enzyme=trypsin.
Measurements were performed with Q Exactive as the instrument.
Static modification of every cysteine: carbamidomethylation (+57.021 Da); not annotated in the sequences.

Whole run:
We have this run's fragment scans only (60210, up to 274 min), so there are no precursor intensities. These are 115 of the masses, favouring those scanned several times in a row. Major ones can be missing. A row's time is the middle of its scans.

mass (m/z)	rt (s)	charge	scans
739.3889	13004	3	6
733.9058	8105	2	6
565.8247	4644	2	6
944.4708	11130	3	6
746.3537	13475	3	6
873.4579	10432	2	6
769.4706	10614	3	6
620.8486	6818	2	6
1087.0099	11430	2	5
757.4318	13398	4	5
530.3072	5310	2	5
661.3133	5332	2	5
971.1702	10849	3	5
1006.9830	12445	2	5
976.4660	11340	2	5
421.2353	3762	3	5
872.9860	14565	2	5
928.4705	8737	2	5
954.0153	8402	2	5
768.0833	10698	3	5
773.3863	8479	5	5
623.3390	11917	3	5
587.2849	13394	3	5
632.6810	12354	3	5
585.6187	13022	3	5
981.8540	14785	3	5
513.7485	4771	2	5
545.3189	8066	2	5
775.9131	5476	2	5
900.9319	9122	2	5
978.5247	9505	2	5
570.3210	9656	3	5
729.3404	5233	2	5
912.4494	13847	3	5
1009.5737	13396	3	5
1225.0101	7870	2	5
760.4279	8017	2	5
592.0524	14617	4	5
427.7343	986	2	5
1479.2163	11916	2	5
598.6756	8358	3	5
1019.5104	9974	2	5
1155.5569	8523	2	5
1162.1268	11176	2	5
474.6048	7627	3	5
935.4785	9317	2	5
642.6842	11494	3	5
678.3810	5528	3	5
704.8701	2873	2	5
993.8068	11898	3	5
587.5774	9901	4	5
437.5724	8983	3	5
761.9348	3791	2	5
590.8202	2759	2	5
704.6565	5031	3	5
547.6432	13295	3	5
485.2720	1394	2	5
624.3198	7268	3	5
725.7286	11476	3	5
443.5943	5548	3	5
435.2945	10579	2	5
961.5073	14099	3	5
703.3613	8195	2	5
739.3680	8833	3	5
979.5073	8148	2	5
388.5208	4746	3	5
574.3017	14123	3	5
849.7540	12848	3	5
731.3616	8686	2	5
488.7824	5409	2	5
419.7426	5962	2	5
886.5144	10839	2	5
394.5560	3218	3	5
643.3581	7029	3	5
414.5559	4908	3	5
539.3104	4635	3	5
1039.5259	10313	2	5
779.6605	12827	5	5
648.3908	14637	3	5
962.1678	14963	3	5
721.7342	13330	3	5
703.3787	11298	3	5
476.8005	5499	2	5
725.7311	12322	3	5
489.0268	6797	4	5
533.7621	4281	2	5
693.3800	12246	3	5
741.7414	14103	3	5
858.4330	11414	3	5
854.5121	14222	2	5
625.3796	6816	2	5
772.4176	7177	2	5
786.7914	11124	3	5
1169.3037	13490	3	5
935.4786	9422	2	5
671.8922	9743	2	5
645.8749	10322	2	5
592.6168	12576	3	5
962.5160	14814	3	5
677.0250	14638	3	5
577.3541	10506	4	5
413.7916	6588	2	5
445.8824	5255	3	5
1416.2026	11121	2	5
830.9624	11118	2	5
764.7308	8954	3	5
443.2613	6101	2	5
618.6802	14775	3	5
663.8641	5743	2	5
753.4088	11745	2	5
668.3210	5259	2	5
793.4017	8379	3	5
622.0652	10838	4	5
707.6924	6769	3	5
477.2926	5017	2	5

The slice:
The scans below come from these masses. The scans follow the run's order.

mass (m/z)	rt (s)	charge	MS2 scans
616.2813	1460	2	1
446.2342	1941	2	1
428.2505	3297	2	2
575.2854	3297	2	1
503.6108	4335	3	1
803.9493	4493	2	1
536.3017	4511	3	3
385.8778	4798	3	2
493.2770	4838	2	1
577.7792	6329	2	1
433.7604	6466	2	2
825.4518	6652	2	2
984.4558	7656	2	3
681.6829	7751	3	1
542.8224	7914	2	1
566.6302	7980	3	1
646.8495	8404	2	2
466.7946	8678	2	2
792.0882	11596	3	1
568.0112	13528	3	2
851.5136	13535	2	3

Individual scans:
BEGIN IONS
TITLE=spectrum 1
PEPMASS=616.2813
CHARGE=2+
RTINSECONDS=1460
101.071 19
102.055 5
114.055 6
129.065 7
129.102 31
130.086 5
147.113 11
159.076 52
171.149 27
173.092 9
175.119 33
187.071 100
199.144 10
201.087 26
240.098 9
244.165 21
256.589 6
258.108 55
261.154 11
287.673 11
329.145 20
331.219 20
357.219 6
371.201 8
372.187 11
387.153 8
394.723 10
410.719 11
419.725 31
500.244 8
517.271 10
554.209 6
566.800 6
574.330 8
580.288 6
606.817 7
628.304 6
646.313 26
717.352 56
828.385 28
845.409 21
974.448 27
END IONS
Ion assignments:
imm(Q) 101.071
imm(E) 102.055
y1-18 129.102
y1-17 130.086
y1 147.113
a2 159.076
AE-28 internal 173.092
b2 187.071
AE internal 201.087
b3-18 240.098
b3 258.108
y2 261.154
AEQ internal 329.145
y3-18 371.201
y3-17 372.187
b4 387.153
y4-17 500.244
y4 517.271
y5-18 628.304
y5 646.313
y6 717.352
y7-17 828.385
y7 845.409
y8 974.448
Assignment: DAAEQAEQQNK
Confidence: secure

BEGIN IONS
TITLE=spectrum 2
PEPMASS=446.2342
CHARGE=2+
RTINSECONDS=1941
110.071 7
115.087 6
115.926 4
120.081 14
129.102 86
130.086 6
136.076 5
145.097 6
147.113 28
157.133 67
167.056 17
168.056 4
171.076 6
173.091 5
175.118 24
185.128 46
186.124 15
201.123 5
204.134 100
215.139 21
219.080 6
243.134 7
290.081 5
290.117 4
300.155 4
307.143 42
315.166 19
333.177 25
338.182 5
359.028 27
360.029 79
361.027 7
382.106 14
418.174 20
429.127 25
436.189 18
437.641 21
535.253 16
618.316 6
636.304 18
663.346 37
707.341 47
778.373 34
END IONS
Ion assignments:
y1-18 129.102
y1-17 130.086
y1 147.113
a2 157.133
b2 185.128
y2-17 290.117
y2 307.143
y3-18 418.174
y3 436.189
y4 535.253
y5 636.304
y6 707.341
y7 778.373
Assignment: LAATVECK
Confidence: secure

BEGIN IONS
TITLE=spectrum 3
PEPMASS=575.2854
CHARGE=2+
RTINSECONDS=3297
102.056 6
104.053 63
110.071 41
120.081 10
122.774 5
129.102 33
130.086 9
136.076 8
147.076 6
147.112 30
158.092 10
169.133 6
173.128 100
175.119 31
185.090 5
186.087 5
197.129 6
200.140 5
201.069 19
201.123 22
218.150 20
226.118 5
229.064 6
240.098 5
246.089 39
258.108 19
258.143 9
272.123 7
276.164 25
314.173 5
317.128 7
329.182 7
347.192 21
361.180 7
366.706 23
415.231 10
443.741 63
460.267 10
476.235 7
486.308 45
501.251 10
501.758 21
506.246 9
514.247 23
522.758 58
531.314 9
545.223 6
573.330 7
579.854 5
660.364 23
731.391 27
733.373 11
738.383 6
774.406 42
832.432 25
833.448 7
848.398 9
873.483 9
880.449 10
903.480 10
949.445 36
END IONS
Ion assignments:
imm(E) 102.056
imm(M) 104.053
y1-18 129.102
y1-17 130.086
y1 147.112
y2-18 200.140
y2-17 201.123
y2 218.150
b2-17 229.064
b2 246.089
AEA internal 272.123
EAL internal 314.173
b3 317.128
y3-18 329.182
y3 347.192
y5 531.314
y6 660.364
y7 731.391
y8 832.432
y9 903.480
Assignment: MNATAEALEAK as its M+1 isotope
Confidence: secure

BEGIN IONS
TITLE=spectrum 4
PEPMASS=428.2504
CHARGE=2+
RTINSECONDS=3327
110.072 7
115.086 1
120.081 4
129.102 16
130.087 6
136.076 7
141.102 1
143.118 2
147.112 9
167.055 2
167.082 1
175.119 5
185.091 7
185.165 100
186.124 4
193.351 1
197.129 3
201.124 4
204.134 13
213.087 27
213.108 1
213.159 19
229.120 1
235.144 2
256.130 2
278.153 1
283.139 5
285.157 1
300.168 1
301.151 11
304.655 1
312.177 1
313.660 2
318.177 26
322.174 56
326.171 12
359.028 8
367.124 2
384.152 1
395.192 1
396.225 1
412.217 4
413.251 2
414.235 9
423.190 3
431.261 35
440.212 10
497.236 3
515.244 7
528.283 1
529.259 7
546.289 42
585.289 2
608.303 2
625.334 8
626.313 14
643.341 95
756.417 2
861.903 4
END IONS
Ion assignments:
y1-18 129.102
y1-17 130.087
y1 147.112
PD-28 internal 185.091
a2 185.165
y2-18 186.124
DL-28 internal 201.124
y2 204.134
PD internal 213.087
b2 213.159
DL internal 229.120
LNG internal 285.157
y3-18 300.168
y3-17 301.151
y6-17^2 313.660
y3 318.177
y6^2 322.174
LPD internal 326.171
y4-18 413.251
y4-17 414.235
y4 431.261
PDLN internal 440.212
PDLNG internal 497.236
y5-17 529.259
y5 546.289
y6-18 625.334
y6-17 626.313
y6 643.341
y7 756.417
Assignment: VLPDLNGK
Confidence: secure

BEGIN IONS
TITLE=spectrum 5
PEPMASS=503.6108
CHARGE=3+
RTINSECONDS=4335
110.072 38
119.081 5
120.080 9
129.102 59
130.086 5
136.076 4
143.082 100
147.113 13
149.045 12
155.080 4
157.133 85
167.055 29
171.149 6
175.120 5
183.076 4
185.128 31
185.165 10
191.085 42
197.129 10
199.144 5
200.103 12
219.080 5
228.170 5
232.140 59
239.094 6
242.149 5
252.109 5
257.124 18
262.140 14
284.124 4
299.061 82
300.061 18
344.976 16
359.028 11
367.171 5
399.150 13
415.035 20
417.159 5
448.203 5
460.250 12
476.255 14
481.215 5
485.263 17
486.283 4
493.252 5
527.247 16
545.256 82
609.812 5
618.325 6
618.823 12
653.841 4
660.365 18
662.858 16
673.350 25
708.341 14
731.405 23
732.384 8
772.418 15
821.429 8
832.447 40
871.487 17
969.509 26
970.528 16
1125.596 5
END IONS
Ion assignments:
imm(H) 110.072
a2 157.133
y1 175.120
b2 185.128
a3 228.170
y2 232.140
AQG internal 257.124
y4 460.250
y9-18^2 476.255
y9^2 485.263
y12-18^2 618.325
y12-17^2 618.823
y13-18^2 653.841
y6 660.365
y13^2 662.858
y7 731.405
y8 832.447
y9 969.509
y11 1125.596
Assignment: ALAQGVHTASIIDGR
Confidence: secure

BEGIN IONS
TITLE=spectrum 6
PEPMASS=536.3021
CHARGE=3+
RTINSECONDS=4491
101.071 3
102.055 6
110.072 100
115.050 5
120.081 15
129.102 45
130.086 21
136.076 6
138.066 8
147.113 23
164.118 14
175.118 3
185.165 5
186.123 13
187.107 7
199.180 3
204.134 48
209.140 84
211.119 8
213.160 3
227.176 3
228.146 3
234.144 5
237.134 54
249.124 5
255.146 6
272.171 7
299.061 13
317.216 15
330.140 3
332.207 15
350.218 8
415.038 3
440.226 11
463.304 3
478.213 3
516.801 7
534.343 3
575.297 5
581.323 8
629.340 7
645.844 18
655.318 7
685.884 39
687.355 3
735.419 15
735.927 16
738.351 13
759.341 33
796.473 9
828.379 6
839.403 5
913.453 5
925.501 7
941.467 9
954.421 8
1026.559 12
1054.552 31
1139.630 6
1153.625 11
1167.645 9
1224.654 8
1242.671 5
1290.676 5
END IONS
Ion assignments:
imm(E) 102.055
imm(H) 110.072
y1-18 129.102
y1-17 130.086
y1 147.113
VL-28 internal 185.165
y2-18 186.123
y2-17 187.107
LL-28 internal 199.180
y2 204.134
a2 209.140
VL internal 213.160
LL internal 227.176
b2 237.134
y3 317.216
b3-18 332.207
b3 350.218
b4 463.304
b9^2 516.801
b5 534.343
y5 575.297
b10^2 581.323
y11^2 629.340
b11^2 645.844
y12^2 685.884
y13^2 735.419
y13^2+i 735.927
b11 1290.676
Assignment: HVLLAIRNDEELGK
Confidence: secure

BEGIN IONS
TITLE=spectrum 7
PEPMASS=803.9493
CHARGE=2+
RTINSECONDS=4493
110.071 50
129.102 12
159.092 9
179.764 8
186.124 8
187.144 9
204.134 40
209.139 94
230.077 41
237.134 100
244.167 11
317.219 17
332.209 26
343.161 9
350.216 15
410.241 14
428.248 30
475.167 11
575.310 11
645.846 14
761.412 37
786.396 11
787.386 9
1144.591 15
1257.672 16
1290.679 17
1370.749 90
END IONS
Same neutral mass as scan 6, in a different charge state and at about the same time. Shared peaks include that scan's b2, b3, b11, b11^2, y2, y3 and y5.
Ion assignments:
imm(H) 110.071
y1-18 129.102
y2-18 186.124
y2 204.134
a2 209.139
ND internal 230.077
b2 237.134
y3 317.219
b3-18 332.209
b3 350.216
y4-18 428.248
y5 575.310
b11^2 645.846
y10 1144.591
y11 1257.672
b11 1290.679
y12 1370.749
Assignment: HVLLAIRNDEELGK
Confidence: probable

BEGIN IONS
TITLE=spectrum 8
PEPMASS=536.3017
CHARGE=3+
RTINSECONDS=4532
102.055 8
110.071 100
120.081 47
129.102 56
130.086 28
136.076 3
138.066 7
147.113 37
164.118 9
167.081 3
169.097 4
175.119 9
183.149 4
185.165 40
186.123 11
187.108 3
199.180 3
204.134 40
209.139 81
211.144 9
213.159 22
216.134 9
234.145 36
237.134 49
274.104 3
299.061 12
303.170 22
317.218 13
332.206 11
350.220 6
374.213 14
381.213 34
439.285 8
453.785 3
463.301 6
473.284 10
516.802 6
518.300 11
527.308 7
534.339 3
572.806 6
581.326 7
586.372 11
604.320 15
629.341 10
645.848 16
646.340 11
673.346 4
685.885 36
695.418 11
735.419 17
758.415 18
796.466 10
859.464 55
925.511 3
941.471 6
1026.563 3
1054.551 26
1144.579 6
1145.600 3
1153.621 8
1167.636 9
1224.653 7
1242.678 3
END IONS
The same neutral mass as scan 7, at another charge. Shared peaks include that scan's b2, b3, b11^2, y2 and y3.
Ion assignments:
imm(E) 102.055
imm(H) 110.071
y1-18 129.102
y1-17 130.086
y1 147.113
VL-28 internal 185.165
y2-18 186.123
y2-17 187.108
y2 204.134
a2 209.139
VL internal 213.159
b2 237.134
y3 317.218
b3-18 332.206
b3 350.220
b4 463.301
b9^2 516.802
b5 534.339
y10^2 572.806
b10^2 581.326
y11^2 629.341
b11^2 645.848
y12^2 685.885
y13^2 735.419
Assignment: HVLLAIRNDEELGK
Confidence: secure

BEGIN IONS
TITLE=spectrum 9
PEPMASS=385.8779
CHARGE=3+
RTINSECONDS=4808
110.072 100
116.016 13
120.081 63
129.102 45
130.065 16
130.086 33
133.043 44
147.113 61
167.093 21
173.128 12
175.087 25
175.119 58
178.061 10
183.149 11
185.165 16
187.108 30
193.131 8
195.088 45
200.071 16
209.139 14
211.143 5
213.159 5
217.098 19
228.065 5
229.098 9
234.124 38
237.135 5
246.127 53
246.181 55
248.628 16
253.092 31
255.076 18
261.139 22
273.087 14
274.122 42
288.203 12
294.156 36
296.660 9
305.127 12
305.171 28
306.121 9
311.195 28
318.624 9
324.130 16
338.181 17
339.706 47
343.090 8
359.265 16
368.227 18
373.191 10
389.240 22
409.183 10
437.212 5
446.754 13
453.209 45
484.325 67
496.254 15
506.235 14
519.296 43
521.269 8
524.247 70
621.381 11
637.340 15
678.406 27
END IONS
Ion assignments:
imm(H) 110.072
y1-18 129.102
y1-17 130.086
imm(C(cam)) 133.043
y1 147.113
a2 173.128
y2 246.181
HDA internal 324.130
b3 338.181
y3 359.265
CIV internal 373.191
LHDA internal 437.212
b4 453.209
b9-18^2 496.254
b5-18 506.235
y4 519.296
b5 524.247
Assignment: SLHDALCIVK
Confidence: secure

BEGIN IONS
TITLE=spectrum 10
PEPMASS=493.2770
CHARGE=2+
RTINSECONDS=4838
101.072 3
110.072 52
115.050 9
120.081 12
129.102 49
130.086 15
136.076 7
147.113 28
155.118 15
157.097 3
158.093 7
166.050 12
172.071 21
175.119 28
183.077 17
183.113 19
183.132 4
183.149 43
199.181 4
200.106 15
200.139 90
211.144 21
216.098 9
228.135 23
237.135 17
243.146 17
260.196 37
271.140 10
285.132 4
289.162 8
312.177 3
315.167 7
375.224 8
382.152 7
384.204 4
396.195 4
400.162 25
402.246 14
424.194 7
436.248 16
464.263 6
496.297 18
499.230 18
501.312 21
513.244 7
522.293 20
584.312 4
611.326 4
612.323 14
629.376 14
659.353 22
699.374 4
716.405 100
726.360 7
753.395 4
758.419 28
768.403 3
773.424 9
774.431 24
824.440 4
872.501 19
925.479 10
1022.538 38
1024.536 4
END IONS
Ion assignments:
imm(H) 110.072
imm(F) 120.081
y1-18 129.102
y1-17 130.086
y1 147.113
a2 200.139
b2 228.135
y2 260.196
y3 375.224
VHF internal 384.204
HFD internal 400.162
b4 464.263
VHFD internal 499.230
HFDL internal 513.244
y4 522.293
b5 611.326
y5 659.353
b6 726.360
y6 758.419
Assignment: NIVHFDLK
Confidence: secure

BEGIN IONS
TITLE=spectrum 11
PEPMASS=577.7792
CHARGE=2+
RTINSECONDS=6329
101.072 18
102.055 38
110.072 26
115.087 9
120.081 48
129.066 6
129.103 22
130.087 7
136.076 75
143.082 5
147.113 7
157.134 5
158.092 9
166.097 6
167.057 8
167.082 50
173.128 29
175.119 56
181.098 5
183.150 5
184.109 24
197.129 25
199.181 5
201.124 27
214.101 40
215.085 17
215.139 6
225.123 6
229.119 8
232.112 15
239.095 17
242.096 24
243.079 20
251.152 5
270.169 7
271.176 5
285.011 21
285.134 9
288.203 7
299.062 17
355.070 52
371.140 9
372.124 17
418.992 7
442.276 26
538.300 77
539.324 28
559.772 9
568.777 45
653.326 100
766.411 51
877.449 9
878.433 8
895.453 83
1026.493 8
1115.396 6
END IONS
Ion assignments:
a1 101.072
imm(E) 102.055
imm(Y) 136.076
y1-17 158.092
y1 175.119
ID-28 internal 201.124
ID internal 229.119
a2 232.112
b2-18 242.096
b2-17 243.079
y2-17 271.176
y2 288.203
b3-18 371.140
b3-17 372.124
y4 538.300
prec-18^2 568.777
y5 653.326
y6 766.411
y7-18 877.449
y7-17 878.433
y7 895.453
y8 1026.493
Assignment: QMEIDSYLR
Confidence: secure

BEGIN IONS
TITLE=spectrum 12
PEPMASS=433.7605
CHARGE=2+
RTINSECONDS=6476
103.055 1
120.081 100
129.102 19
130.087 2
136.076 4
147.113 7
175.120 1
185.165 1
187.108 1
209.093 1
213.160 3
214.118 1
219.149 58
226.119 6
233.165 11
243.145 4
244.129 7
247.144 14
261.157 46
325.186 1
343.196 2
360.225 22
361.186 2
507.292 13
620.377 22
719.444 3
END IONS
Ion assignments:
imm(F) 120.081
y1-18 129.102
y1-17 130.087
y1 147.113
VL-28 internal 185.165
VL internal 213.160
VN internal 214.118
a2 219.149
y2-18 243.145
y2-17 244.129
b2 247.144
y2 261.157
y3-17 343.196
b3 360.225
FVN internal 361.186
b4 507.292
y5 620.377
y6 719.444
Assignment: FVLFVNK
Confidence: secure

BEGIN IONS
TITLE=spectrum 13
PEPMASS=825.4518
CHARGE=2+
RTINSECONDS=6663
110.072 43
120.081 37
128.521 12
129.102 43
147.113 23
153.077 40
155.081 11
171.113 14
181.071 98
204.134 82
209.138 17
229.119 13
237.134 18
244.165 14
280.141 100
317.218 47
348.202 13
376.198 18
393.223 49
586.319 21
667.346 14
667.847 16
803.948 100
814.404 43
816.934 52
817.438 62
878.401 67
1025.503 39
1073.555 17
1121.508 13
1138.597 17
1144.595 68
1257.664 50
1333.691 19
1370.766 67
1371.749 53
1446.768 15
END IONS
Against scan 6, the neutral mass is about 43.00 Da heavier. Shared peaks include scan 6's y1, y2 and y3. Moved by the same mass, divided by the ion's charge: that scan's b2 to 280.141, b3 to 393.223, b11 to 1333.691, b11^2 to 667.346.
Ion assignments:
imm(H) 110.072
y1-18 129.102
y1 147.113
a1 153.077
LG internal 171.113
b1 181.071
y2 204.134
b2 280.141
y3 317.218
b3 393.223
b11^2 667.346
b11^2+i 667.847
prec-17^2 816.934
prec-17^2+i 817.438
y9 1073.555
y10 1144.595
y11 1257.664
b11 1333.691
y12 1370.766
b12 1446.768
Assignment: [Carbamyl]-HVLLAIRNDEELGK
Confidence: probable

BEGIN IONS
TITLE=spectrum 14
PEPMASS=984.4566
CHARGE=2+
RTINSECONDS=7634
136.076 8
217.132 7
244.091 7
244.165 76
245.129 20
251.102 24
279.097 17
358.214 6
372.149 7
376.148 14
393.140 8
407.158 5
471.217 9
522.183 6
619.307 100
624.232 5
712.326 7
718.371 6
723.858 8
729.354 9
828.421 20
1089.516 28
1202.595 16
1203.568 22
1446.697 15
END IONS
Ion assignments:
imm(Y) 136.076
PF-28 internal 217.132
GGE internal 244.091
y2 244.165
PF internal 245.129
a2 251.102
b2 279.097
PFI internal 358.214
NGEA internal 372.149
PYD internal 376.148
b4 393.140
YGGE internal 407.158
b5 522.183
y5 619.307
y6 718.371
y13^2 723.858
y10 1089.516
y11 1202.595
Assignment: DYGGEPFINGEAVPYDPK
Confidence: probable

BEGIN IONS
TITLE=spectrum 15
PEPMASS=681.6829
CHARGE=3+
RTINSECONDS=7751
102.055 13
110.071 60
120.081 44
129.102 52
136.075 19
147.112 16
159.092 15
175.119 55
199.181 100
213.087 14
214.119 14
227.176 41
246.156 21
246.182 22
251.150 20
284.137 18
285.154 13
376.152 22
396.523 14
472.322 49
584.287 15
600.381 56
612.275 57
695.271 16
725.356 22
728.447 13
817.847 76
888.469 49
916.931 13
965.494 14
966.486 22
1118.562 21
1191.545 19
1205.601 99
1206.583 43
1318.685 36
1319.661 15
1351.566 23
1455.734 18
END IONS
Ion assignments:
imm(E) 102.055
imm(H) 110.071
imm(Y) 136.075
y1 175.119
LL-28 internal 199.181
PD internal 213.087
LL internal 227.176
y2 246.156
HI internal 251.150
PDY internal 376.152
y4 472.322
y5 600.381
PDYVH internal 612.275
b6 725.356
y6 728.447
y7 888.469
y16^2 965.494
y9 1118.562
y10 1205.601
y11 1318.685
y12 1455.734
Assignment: IPDYVHISTECQQLLAR
Confidence: secure

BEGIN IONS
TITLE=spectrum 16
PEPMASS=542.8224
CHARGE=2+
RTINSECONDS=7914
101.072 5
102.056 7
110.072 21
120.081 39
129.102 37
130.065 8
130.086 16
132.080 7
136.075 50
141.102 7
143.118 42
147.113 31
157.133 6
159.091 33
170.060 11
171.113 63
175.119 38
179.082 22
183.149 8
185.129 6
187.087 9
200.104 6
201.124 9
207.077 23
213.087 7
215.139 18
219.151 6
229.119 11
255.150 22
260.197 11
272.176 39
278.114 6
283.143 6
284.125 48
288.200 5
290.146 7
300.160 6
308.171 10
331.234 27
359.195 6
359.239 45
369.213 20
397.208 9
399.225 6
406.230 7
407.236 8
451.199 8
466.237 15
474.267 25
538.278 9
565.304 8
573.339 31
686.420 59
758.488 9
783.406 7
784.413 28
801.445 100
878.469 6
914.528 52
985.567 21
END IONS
Ion assignments:
a2 143.118
AI-28 internal 157.133
b2 171.113
y1 175.119
AI internal 185.129
ID-28 internal 201.124
ID internal 229.119
y2 288.200
y3 359.239
b4 399.225
y4 474.267
y5 573.339
y6 686.420
y7-17 784.413
y7 801.445
y8 914.528
y9 985.567
Assignment: VAIDLVDAIR
Confidence: secure

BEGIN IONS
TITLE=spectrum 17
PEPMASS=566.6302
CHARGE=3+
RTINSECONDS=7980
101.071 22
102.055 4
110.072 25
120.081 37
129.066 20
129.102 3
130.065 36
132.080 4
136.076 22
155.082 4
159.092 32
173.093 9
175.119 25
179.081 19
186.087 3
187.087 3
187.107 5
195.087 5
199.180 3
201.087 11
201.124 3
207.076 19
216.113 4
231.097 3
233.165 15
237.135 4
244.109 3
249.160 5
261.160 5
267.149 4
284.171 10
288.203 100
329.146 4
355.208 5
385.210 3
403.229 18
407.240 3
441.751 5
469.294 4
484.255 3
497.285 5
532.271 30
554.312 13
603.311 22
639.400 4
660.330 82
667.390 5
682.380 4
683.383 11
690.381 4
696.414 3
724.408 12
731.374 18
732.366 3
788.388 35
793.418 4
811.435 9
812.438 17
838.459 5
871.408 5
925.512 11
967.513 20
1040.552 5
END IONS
Ion assignments: none made
Assignment: unknown

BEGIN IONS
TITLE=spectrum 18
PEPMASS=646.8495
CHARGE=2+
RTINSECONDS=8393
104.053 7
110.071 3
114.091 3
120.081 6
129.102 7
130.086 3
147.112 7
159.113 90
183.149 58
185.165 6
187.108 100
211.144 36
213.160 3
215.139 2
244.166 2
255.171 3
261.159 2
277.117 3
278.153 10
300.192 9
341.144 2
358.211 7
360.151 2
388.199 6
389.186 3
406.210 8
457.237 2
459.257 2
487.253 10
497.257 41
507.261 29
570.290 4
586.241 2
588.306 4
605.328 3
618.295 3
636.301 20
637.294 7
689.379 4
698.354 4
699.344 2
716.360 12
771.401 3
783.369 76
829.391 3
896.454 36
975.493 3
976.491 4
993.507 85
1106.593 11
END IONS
Ion assignments: none made
Assignment: none found

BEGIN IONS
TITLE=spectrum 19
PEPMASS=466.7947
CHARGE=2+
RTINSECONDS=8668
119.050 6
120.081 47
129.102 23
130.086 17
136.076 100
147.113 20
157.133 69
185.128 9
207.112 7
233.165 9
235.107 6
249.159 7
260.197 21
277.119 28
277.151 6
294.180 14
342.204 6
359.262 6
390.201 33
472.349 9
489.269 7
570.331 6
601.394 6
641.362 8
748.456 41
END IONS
Ion assignments:
imm(F) 120.081
y1-18 129.102
y1-17 130.086
y1 147.113
a2 157.133
b2 185.128
y2 260.197
FE internal 277.119
EIV internal 342.204
y3 359.262
IFE internal 390.201
y4 472.349
FEIV internal 489.269
y5 601.394
y6 748.456
Assignment: AIFEIVLK
Confidence: uncertain
Next best: ALFEIVLK [uncertain]
The sequence fits with Ile and with Leu.

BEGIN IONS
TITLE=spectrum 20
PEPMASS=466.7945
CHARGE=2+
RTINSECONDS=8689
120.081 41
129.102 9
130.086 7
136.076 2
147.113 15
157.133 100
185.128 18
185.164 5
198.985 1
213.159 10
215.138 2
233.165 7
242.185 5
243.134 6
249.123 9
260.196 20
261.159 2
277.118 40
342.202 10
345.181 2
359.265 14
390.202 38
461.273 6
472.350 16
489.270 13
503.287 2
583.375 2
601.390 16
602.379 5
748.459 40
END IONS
Ion assignments:
imm(F) 120.081
y1-18 129.102
y1-17 130.086
y1 147.113
a2 157.133
b2 185.128
IV-28 internal 185.164
IV internal 213.159
EI-28 internal 215.138
IF-28 internal 233.165
y2-18 242.185
EI internal 243.134
FE-28 internal 249.123
y2 260.196
IF internal 261.159
FE internal 277.118
EIV internal 342.202
y3 359.265
IFE internal 390.202
y4 472.350
FEIV internal 489.270
IFEI internal 503.287
y5-18 583.375
y5 601.390
y6 748.459
Assignment: AIFEIVLK
Confidence: uncertain
Next best: ALFEIVLK [uncertain]
The sequence fits with Ile and with Leu.

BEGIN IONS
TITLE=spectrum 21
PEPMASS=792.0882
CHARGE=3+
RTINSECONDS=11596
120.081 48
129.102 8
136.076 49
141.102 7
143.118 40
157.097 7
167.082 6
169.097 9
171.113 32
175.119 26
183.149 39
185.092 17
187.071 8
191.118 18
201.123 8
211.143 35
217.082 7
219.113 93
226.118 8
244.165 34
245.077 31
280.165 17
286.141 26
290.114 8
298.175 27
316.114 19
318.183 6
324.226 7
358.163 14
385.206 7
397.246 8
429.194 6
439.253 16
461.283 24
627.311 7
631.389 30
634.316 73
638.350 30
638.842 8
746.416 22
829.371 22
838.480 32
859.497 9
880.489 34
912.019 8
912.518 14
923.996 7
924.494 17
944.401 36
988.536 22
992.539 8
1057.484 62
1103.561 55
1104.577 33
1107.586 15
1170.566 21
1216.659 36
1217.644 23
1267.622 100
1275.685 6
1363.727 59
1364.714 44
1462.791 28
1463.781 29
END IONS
Ion assignments:
imm(F) 120.081
a2 143.118
b2 171.113
y1 175.119
LSP-18 internal 280.165
b3 286.141
LSP internal 298.175
ADE internal 316.114
DEL internal 358.163
LSPS internal 385.206
PSIV internal 397.246
y4 461.283
y6 631.389
y7 746.416
y8 859.497
y16^2 880.489
y17^2 923.996
y9 988.536
y10 1103.561
y11 1216.659
y12 1363.727
y13 1462.791
Assignment: VADELSPSIVFIDEIDAVGTKR
Confidence: secure

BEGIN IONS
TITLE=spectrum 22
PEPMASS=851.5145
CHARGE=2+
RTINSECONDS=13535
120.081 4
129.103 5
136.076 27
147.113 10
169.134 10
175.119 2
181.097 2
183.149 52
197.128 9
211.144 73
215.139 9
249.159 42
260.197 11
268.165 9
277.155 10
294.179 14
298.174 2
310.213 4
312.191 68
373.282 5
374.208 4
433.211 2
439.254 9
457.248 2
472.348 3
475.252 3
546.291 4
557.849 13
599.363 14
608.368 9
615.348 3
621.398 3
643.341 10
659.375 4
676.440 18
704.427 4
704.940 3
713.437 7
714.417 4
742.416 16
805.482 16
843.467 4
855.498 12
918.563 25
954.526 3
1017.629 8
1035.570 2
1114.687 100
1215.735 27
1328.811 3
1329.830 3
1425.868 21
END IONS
Ion assignments:
imm(F) 120.081
y1-18 129.103
imm(Y) 136.076
y1 147.113
a2 249.159
y2 260.197
b2 277.155
PLS internal 298.174
y3 373.282
b3 374.208
EGFV internal 433.211
y4 472.348
y11-18^2 599.363
y11^2 608.368
PLSPIL internal 621.398
y6 676.440
y13-18^2 704.427
y13^2 713.437
y7 805.482
y8 918.563
y11 1215.735
y12 1328.811
y13 1425.868
Assignment: YIPLSPILEGFVILK
Confidence: secure

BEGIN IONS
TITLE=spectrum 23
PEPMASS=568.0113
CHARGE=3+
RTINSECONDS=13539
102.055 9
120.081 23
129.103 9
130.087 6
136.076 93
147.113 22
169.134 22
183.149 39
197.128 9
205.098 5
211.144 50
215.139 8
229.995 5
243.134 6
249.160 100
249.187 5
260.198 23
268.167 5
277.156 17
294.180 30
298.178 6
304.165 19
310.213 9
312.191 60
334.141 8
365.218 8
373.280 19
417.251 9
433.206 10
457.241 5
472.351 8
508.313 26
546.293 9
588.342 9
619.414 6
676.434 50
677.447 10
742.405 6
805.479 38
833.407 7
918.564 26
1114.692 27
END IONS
Same neutral mass as scan 22, at another charge and at about the same time. Shared peaks include scan 22's b2, y1, y2, y3, y4, y6, y7 and y8.
Ion assignments:
imm(E) 102.055
imm(F) 120.081
y1-18 129.103
y1-17 130.087
imm(Y) 136.076
y1 147.113
IP-28 internal 183.149
GF internal 205.098
IP internal 211.144
LE-28 internal 215.139
LE internal 243.134
a2 249.160
y2 260.198
b2 277.156
PLS internal 298.178
GFV internal 304.165
y5^2 310.213
EGF internal 334.141
y3 373.280
GFVI internal 417.251
EGFV internal 433.206
y4 472.351
PLSPI internal 508.313
y5 619.414
y6 676.434
y7 805.479
y8 918.564
Assignment: YIPLSPILEGFVILK
Confidence: secure

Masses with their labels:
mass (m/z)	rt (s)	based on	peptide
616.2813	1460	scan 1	DAAEQAEQQNK
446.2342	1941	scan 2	LAATVECK
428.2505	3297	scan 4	VLPDLNGK
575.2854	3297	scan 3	MNATAEALEAK as its M+1 isotope
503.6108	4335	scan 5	ALAQGVHTASIIDGR
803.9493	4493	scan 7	HVLLAIRNDEELGK
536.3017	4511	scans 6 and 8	HVLLAIRNDEELGK
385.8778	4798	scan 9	SLHDALCIVK
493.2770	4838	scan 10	NIVHFDLK
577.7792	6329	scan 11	QMEIDSYLR
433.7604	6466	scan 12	FVLFVNK
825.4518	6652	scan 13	[Carbamyl]-HVLLAIRNDEELGK
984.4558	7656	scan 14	DYGGEPFINGEAVPYDPK
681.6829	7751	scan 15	IPDYVHISTECQQLLAR
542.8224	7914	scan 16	VAIDLVDAIR
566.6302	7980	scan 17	unknown
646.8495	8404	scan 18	unknown
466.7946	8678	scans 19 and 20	AIFEIVLK (I or L uncertain)
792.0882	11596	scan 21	VADELSPSIVFIDEIDAVGTKR
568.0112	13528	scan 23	YIPLSPILEGFVILK
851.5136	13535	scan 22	YIPLSPILEGFVILK